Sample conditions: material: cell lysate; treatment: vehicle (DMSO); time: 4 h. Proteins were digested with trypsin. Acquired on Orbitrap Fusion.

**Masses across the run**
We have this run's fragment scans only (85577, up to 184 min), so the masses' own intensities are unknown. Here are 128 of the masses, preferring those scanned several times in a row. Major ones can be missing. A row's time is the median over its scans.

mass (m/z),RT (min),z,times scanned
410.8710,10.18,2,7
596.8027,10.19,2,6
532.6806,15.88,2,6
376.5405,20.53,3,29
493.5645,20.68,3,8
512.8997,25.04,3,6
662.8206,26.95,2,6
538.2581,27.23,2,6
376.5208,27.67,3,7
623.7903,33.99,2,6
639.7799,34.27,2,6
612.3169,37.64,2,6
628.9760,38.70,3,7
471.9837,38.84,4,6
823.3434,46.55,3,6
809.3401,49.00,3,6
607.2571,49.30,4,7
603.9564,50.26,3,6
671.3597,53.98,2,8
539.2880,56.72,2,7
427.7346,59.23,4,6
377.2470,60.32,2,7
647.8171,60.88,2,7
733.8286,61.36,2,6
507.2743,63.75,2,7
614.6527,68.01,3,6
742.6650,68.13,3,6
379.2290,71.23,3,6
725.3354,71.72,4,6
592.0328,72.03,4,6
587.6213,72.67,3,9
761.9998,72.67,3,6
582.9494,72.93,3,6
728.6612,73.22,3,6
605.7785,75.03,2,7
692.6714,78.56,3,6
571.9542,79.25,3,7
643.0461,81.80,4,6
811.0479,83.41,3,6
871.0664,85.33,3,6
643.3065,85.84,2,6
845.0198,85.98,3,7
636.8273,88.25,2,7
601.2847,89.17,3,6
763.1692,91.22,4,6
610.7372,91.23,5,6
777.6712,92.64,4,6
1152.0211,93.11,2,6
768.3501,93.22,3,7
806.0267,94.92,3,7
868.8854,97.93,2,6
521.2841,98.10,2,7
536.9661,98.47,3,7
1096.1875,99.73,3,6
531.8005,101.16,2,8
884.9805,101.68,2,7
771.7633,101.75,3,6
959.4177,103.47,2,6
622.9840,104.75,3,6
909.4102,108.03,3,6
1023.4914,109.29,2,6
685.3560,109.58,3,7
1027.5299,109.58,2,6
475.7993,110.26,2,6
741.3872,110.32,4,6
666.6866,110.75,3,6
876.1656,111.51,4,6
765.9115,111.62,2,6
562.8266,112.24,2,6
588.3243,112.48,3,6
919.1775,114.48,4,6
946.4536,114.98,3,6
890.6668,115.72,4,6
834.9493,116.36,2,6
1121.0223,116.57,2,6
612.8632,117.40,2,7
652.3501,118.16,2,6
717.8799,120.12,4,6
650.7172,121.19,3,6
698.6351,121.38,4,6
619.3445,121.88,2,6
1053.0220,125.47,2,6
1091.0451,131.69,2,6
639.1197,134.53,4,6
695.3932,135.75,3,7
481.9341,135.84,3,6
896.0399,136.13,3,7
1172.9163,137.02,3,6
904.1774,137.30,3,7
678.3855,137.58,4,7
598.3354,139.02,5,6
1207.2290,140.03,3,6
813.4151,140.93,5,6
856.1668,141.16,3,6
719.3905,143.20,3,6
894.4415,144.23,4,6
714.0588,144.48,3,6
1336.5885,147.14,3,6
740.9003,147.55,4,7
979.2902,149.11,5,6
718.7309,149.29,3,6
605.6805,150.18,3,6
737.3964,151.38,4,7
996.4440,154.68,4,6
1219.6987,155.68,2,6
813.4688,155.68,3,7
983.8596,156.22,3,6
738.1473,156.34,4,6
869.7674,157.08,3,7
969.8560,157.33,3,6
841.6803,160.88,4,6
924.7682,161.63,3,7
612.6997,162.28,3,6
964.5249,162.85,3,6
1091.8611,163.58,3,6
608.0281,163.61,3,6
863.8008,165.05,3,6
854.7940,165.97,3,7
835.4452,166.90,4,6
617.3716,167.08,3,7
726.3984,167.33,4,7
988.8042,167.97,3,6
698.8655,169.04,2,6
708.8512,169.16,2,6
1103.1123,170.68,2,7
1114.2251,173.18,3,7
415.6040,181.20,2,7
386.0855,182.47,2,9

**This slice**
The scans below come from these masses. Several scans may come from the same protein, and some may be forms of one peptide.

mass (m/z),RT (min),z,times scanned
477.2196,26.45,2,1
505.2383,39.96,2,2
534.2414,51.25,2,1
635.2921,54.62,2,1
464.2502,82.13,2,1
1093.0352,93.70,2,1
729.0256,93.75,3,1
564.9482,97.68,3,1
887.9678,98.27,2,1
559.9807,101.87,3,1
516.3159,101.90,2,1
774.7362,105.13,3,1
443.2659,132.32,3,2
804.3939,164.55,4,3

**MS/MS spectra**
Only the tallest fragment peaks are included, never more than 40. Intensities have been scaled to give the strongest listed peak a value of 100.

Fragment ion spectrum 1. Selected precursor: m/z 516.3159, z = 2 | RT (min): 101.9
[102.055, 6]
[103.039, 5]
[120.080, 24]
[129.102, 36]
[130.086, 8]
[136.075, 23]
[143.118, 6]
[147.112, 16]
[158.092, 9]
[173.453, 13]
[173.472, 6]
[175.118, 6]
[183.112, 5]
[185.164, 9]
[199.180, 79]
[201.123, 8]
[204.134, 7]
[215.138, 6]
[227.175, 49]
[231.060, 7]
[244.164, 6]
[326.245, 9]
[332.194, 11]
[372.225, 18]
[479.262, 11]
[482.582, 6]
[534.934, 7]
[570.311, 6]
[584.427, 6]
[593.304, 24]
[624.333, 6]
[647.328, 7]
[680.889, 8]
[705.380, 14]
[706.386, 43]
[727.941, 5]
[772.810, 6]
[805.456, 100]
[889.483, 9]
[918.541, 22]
Peak identities: y7+ at 805.456; a2+ at 199.180; b2+ at 227.175; y6+ at 706.386; y1-H2O+ at 129.102; y5+ at 593.304; F immonium at 120.080; y8+ at 918.541; y1+ at 147.112; y4+ at 479.262; y3+ at 332.194; b3+ at 326.245; y1-NH3+ at 130.086
Candidate sequences:
  ILVLNFGQK	99%
Source protein: ATP-binding cassette domain-containing protein (ABID13_003714, A0A3E2V8Q8, Enterocloster citroniae)

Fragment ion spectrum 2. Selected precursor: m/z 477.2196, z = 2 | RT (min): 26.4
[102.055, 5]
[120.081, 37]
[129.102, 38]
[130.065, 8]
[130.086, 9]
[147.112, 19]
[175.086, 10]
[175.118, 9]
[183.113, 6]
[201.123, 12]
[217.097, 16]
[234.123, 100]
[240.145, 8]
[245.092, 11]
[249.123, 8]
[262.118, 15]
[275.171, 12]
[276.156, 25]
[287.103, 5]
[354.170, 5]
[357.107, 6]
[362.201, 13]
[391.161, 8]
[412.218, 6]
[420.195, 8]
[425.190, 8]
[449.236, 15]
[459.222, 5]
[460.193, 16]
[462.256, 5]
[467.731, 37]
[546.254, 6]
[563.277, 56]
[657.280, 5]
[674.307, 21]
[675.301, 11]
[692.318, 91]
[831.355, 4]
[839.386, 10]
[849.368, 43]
Peak identities: a2+ at 234.123; y7+ at 692.318; y6+ at 563.277; y1-H2O+ at 129.102; F immonium at 120.081; y7-H2O+ at 674.307; y1+ at 147.112; b2+ at 262.118; y5+ at 449.236; y4+ at 362.201; y3+ at 275.171; y2-NH3+ at 201.123; y7-NH3+ at 675.301; b2-NH3+ at 245.092; y8+ at 839.386; y1-NH3+ at 130.086; b3+ at 391.161; y8++ at 420.195; y6-NH3+ at 546.254; E immonium at 102.055
Candidate sequences:
  NFENSSGAK	99%
Source protein: DUF917 family protein (WMQ36_21725, A0ABV1DB40, Enterocloster hominis)

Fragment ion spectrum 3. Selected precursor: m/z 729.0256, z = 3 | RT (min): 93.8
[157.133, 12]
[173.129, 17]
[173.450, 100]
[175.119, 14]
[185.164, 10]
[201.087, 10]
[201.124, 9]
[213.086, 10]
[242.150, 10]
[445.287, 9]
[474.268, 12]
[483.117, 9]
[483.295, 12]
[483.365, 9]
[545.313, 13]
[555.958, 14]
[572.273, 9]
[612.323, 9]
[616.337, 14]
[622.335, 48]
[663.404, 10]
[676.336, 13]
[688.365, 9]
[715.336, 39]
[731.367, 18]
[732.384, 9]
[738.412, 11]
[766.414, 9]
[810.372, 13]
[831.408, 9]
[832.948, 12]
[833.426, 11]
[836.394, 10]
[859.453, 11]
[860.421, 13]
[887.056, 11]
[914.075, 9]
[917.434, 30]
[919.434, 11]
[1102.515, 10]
Peak identities: y14++ at 715.336; y9+ at 917.434; y7+ at 731.367; y1+ at 175.119; y6+ at 616.337; y8+ at 860.421; y5+ at 545.313; y4+ at 474.268; b7-H2O+ at 738.412; y11+ at 1102.515; b2+ at 201.087; internal AAV at 242.150
Candidate sequences:
  AELTLVEPTEGQGEDAAAVER	99%
Source protein: Threonylcarbamoyl-AMP synthase (CLOSTASPAR_06209, C0DAA6, [Clostridium] asparagiforme)

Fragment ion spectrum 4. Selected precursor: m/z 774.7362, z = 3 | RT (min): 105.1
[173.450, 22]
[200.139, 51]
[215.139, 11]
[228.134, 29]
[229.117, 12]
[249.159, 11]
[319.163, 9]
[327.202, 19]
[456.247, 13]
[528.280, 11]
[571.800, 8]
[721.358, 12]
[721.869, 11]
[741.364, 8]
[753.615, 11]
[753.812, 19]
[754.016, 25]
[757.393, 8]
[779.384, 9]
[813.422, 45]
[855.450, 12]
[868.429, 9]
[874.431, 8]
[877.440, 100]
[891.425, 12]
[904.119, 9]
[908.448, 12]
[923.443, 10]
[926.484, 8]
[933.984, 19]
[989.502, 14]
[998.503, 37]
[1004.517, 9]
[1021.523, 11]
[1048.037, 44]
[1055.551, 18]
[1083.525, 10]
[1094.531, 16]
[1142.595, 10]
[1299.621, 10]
Peak identities: nothing assigned
Candidate sequences: no peptide assigned

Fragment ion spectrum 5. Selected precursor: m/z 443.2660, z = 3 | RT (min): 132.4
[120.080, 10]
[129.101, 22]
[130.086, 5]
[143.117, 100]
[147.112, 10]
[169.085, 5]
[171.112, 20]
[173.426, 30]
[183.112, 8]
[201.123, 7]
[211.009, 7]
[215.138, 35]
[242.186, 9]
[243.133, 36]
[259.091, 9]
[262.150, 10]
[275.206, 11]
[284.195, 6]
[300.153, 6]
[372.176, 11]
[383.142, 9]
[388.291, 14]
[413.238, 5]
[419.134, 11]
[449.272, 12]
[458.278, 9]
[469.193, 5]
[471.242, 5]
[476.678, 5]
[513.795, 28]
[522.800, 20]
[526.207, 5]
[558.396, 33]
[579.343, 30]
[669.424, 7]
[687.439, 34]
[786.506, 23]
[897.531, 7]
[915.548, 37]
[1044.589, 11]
Peak identities: a2+ at 143.117; y8+ at 915.548; internal LE at 243.133; internal LE-CO at 215.138; y6+ at 687.439; y5+ at 558.396; y10++ at 579.343; y9-H2O++ at 513.795; y7+ at 786.506; y1-H2O+ at 129.101; y9++ at 522.800; b2+ at 171.112; y3+ at 388.291; y8-H2O++ at 449.272; internal LEE at 372.176; y9+ at 1044.589; y2+ at 275.206; y1+ at 147.112; internal LK at 242.186; internal EE at 259.091; y8++ at 458.278; y6-H2O+ at 669.424; y8-H2O+ at 897.531; b3+ at 284.195; internal EGI at 300.153; y1-NH3+ at 130.086; internal LEEV at 471.242; b4+ at 413.238
Candidate sequences:
  GLLEEVEGILKK	99%
Source protein: DUF917 family protein (WMQ36_21725, A0ABV1DB40, Enterocloster hominis)

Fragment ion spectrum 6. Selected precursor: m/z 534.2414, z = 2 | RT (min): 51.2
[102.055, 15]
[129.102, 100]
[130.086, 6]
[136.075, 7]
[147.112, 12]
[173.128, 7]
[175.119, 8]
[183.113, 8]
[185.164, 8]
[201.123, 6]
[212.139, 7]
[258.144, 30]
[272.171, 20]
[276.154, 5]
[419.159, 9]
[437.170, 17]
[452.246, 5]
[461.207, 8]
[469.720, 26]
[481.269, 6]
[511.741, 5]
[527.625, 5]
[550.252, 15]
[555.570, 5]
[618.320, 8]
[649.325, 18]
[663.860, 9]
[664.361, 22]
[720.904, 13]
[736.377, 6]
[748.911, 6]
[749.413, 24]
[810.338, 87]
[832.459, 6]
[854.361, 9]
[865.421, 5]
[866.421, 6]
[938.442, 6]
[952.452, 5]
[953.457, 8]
Peak identities: nothing assigned
Candidate sequences: no confident match

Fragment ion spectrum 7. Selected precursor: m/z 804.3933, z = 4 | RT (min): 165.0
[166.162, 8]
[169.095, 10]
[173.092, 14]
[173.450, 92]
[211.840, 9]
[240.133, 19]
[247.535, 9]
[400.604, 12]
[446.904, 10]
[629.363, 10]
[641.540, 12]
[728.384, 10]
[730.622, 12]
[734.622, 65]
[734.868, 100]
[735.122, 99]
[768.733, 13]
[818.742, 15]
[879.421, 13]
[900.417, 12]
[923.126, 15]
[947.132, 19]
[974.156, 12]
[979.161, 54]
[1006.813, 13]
Peak identities: nothing assigned
Candidate sequences: no confident match

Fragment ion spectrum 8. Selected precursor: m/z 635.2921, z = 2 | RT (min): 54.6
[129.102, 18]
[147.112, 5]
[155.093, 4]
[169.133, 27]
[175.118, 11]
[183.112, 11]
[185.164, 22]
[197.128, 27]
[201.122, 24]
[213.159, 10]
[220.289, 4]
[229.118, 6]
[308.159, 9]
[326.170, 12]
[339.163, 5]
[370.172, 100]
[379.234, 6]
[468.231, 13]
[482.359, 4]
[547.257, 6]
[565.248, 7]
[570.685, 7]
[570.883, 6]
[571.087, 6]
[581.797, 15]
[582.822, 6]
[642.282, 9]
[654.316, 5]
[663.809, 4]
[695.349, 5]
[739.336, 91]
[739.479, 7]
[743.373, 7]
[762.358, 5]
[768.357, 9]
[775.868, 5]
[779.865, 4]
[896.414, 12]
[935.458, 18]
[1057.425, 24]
Peak identities: y9+ at 1057.425; a2+ at 185.164; y1-H2O+ at 129.102; y8+ at 896.414; b2+ at 213.159; y6+ at 768.357; y1+ at 147.112; y5+ at 654.316
Candidate sequences:
  VLC[+58.0055]GANSYEQK	85%
Source protein: Uncharacterized protein (ABID13_001175, A0A3E2V1R9, Enterocloster citroniae)

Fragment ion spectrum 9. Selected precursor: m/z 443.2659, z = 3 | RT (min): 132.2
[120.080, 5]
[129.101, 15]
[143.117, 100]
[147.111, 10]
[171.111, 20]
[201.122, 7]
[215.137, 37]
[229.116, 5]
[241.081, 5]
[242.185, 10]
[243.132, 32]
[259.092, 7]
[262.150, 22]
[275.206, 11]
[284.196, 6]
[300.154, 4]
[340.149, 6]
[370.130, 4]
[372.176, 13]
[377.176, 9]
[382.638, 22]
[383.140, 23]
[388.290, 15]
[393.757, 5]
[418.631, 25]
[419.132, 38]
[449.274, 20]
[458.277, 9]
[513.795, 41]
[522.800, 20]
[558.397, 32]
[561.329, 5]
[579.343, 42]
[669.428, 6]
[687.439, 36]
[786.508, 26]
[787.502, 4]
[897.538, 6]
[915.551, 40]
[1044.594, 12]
The same precursor as scan 5 and at about the same time. Recurring here: scan 5's y5+, y6+, y7+, y8+, y8++, y9+, y9++ and y10++.
Peak identities: a2+ at 143.117; y10++ at 579.343; y9-H2O++ at 513.795; y8+ at 915.551; internal LE-CO at 215.137; y6+ at 687.439; internal LE at 243.132; y5+ at 558.397; y7+ at 786.508; y8-H2O++ at 449.274; y9++ at 522.800; b2+ at 171.111; y1-H2O+ at 129.101; y3+ at 388.290; internal LEE at 372.176; y9+ at 1044.594; y2+ at 275.206; y1+ at 147.111; internal LK at 242.185; y8++ at 458.277; internal EE at 259.092; internal EV-CO at 201.122; y8-H2O+ at 897.538; y6-H2O+ at 669.428; b3+ at 284.196; y7++ at 393.757; internal EV at 229.116; internal EE-H2O at 241.081; internal EGI at 300.154
Candidate sequences:
  GLLEEVEGILKK	99%
Source protein: DUF917 family protein (WMQ36_21725, A0ABV1DB40, Enterocloster hominis)

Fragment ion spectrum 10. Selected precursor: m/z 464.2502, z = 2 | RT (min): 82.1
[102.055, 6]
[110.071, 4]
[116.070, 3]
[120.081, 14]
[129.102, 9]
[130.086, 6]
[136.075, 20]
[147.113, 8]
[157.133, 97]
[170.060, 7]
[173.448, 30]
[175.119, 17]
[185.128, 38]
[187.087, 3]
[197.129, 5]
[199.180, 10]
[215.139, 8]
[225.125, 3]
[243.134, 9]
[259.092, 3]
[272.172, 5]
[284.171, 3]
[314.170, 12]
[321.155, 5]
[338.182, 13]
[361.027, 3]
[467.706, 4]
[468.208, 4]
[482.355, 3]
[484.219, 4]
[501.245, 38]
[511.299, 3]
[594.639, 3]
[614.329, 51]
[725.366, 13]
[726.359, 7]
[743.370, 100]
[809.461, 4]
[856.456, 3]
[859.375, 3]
Peak identities: y5+ at 743.370; a2+ at 157.133; y4+ at 614.329; b2+ at 185.128; y3+ at 501.245; Y immonium at 136.075; y1+ at 175.119; y5-H2O+ at 725.366; y2+ at 338.182; b3+ at 314.170; internal LE at 243.134; internal LE-CO at 215.139; E immonium at 102.055; y2-NH3+ at 321.155; y3-NH3+ at 484.219; y6+ at 856.456; internal LE-H2O at 225.125
Candidate sequences:
  ALELYYR	98%
Source protein: Uncharacterized protein (ABID13_001175, A0A3E2V1R9, Enterocloster citroniae)

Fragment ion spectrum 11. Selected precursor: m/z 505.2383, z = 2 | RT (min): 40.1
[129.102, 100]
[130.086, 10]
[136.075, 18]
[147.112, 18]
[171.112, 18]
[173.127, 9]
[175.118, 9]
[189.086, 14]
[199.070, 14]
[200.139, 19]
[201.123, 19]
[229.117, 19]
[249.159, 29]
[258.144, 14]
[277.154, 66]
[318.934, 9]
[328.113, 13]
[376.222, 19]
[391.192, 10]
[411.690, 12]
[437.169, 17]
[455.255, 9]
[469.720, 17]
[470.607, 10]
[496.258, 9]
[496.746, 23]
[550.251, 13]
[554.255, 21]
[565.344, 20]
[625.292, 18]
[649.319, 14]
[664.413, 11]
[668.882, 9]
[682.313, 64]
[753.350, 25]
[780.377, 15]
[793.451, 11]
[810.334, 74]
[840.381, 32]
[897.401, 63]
Peak identities: y1-H2O+ at 129.102; y6+ at 810.334; b2+ at 200.139; y1+ at 147.112; y7++ at 469.720; y3+ at 437.169; y5+ at 649.319; y2-H2O+ at 258.144; y4+ at 550.251; y1-NH3+ at 130.086
Candidate sequences:
  AKC[+58.0055]VIC[+58.0055]EK	90%
Source protein: Large ribosomal subunit protein bL28 (rpmB, A0A3E2VHS4, Enterocloster citroniae)

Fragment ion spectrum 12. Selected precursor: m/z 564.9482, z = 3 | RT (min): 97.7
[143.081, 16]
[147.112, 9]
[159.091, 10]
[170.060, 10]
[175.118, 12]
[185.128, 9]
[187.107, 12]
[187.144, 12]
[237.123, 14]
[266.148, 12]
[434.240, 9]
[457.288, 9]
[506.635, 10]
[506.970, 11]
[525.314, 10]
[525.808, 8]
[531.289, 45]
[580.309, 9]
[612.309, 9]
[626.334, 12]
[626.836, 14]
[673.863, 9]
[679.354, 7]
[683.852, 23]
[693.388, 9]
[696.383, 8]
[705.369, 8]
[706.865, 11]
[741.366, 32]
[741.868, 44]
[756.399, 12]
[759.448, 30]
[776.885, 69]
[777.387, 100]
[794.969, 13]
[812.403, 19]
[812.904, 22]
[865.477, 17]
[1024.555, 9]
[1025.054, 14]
Peak identities: nothing assigned
Candidate sequences: not identified

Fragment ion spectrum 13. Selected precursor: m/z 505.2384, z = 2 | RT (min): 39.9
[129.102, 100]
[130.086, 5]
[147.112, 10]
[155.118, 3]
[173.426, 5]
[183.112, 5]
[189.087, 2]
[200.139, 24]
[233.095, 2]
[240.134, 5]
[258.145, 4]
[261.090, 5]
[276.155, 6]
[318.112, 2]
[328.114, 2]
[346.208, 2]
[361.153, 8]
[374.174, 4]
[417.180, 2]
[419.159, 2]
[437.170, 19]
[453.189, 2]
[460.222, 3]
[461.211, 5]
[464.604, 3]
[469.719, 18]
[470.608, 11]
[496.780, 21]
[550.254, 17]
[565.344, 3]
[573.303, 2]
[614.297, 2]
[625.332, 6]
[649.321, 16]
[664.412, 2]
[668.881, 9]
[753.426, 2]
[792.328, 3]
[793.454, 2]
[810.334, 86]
Same precursor as scan 11 and at about the same time. Shared peaks include that scan's b2+, y1+, y3+, y4+, y5+, y6+ and y7++.
Peak identities: y1-H2O+ at 129.102; y6+ at 810.334; b2+ at 200.139; y3+ at 437.170; y7++ at 469.719; y4+ at 550.254; y5+ at 649.321; y1+ at 147.112; b3+ at 361.153; y2+ at 276.155; y7-NH3++ at 461.211; internal C[+58.0055]V at 261.090; b2-NH3+ at 183.112; y1-NH3+ at 130.086; internal C[+58.0055]VI at 374.174; y2-H2O+ at 258.145; y6-H2O+ at 792.328; b4+ at 460.222; internal C[+58.0055]V-CO at 233.095; b5+ at 573.303; y3-H2O+ at 419.159
Candidate sequences:
  AKC[+58.0055]VIC[+58.0055]EK	90%
Source protein: Large ribosomal subunit protein bL28 (rpmB, A0A3E2VHS4, Enterocloster citroniae)

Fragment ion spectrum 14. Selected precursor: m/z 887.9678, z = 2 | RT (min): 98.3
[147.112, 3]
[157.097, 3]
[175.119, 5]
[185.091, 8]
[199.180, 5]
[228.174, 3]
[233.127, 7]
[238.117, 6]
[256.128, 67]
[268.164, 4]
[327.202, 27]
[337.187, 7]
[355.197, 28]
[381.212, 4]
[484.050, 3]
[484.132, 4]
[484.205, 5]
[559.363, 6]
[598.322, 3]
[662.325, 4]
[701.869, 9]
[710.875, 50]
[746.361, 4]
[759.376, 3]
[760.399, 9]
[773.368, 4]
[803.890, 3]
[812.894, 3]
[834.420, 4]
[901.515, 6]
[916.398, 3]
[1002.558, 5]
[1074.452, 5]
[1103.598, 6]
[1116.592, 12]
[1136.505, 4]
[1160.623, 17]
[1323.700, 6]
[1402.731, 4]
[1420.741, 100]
Peak identities: y14+ at 1420.741; b3+ at 256.128; y14++ at 710.875; b4+ at 355.197; a4+ at 327.202; y12+ at 1160.623; y15++ at 760.399; y14-H2O++ at 701.869; b2+ at 185.091; b4-H2O+ at 337.187; b3-H2O+ at 238.117; y11+ at 1103.598; y5+ at 559.363; y9+ at 901.515; y13+ at 1323.700; y10+ at 1002.558; y1+ at 175.119; y14-H2O+ at 1402.731; internal PAV at 268.164; a2+ at 157.097
Candidate sequences:
  SPAVPYGTTGGLDTVAIR	99%
Source protein: Threonylcarbamoyl-AMP synthase (CLOSTASPAR_06209, C0DAA6, [Clostridium] asparagiforme)

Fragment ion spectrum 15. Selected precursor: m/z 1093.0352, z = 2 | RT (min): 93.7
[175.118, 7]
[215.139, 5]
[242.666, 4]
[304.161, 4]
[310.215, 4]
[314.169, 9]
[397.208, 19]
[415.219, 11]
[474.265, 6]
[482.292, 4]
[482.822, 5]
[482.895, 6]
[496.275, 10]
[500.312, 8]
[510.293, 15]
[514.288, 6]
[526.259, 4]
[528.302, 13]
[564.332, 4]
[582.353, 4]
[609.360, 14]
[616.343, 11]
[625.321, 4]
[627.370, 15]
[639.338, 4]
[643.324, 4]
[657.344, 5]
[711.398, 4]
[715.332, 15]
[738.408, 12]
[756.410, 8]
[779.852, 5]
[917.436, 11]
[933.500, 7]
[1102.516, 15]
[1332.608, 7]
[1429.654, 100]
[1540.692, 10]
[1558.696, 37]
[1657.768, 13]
The same neutral mass as scan 3, at another charge and at about the same time. Shared peaks include scan 3's y1+, y4+, y6+, y9+, y11+ and y14++.
Peak identities: y14+ at 1429.654; y15+ at 1558.696; b4-H2O+ at 397.208; y11+ at 1102.516; y14++ at 715.332; b6+ at 627.370; b5-H2O+ at 510.293; b6-H2O+ at 609.360; y16+ at 1657.768; b5+ at 528.302; b7-H2O+ at 738.408; y9+ at 917.436; b4+ at 415.219; y6+ at 616.343; y15-H2O+ at 1540.692; b3+ at 314.169; b7+ at 756.410; y13+ at 1332.608; y1+ at 175.118; y4+ at 474.265; internal LT at 215.139; y15++ at 779.852; y2+ at 304.161
Candidate sequences:
  AELTLVEPTEGQGEDAAAVER	99%
Source protein: Threonylcarbamoyl-AMP synthase (CLOSTASPAR_06209, C0DAA6, [Clostridium] asparagiforme)

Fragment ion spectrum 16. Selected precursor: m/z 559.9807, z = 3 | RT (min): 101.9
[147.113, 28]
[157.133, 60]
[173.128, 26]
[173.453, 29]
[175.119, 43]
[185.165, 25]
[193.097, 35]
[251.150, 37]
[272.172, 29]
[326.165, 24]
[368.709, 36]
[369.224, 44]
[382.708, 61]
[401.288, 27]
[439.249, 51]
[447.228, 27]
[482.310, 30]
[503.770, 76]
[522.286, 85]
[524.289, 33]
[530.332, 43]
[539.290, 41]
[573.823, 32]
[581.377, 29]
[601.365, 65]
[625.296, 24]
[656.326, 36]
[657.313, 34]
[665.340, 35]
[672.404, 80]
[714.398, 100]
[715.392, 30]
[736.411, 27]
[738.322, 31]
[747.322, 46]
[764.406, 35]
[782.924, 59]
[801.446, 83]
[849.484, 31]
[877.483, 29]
Peak identities: y12++ at 714.398; b4+ at 522.286; y7+ at 801.446; y6+ at 672.404; b8++ at 503.770; y5+ at 601.365; b6++ at 382.708; y13++ at 782.924; b7++ at 439.249; y4+ at 530.332; y1+ at 175.119; b9++ at 539.290; b2+ at 251.150; b6+ at 764.406; b7+ at 877.483; y3+ at 401.288; a6+ at 736.411; b5++ at 326.165
Candidate sequences:
  IHDRELLEAAEILR	99%
Source protein: Threonylcarbamoyl-AMP synthase (CLOSTASPAR_06209, C0DAA6, [Clostridium] asparagiforme)

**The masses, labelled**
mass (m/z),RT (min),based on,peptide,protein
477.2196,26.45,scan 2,NFENSSGAK,DUF917 family protein (A0ABV1DB40)
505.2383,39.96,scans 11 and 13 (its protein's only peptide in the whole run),AKC[+58.0055]VIC[+58.0055]EK,rpmB (rests on one peptide)
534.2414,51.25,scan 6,unlabelled,-
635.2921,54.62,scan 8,VLC[+58.0055]GANSYEQK,Uncharacterized protein (A0A3E2V1R9)
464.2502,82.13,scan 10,ALELYYR,Uncharacterized protein (A0A3E2V1R9)
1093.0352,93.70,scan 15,AELTLVEPTEGQGEDAAAVER,Threonylcarbamoyl-AMP synthase (C0DAA6)
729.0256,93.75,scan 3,AELTLVEPTEGQGEDAAAVER,Threonylcarbamoyl-AMP synthase (C0DAA6)
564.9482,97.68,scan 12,unlabelled,-
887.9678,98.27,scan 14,SPAVPYGTTGGLDTVAIR,Threonylcarbamoyl-AMP synthase (C0DAA6)
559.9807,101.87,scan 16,IHDRELLEAAEILR,Threonylcarbamoyl-AMP synthase (C0DAA6)
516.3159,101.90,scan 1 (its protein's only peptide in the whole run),ILVLNFGQK,ATP-binding cassette domain-containing protein (A0A3E2V8Q8) (rests on one peptide)
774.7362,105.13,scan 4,unlabelled,-
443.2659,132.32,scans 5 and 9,GLLEEVEGILKK,DUF917 family protein (A0ABV1DB40)
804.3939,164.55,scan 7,unlabelled,-

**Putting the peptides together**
- Scans 2, 5 and 9: 2 peptides of DUF917 family protein (WMQ36_21725, A0ABV1DB40, Enterocloster hominis). These scans cover residues 85-93 and 339-350 of its 361 residues.
- Scans 3, 14, 15 and 16: 3 peptides of Threonylcarbamoyl-AMP synthase (CLOSTASPAR_06209, C0DAA6, [Clostridium] asparagiforme). These scans cover residues 14-27, 107-124 and 244-264 of its 360 residues.
- Scans 8 and 10: 2 peptides of Uncharacterized protein (ABID13_001175, A0A3E2V1R9, Enterocloster citroniae). These scans cover residues 6-16 and 94-100 of its 116 residues.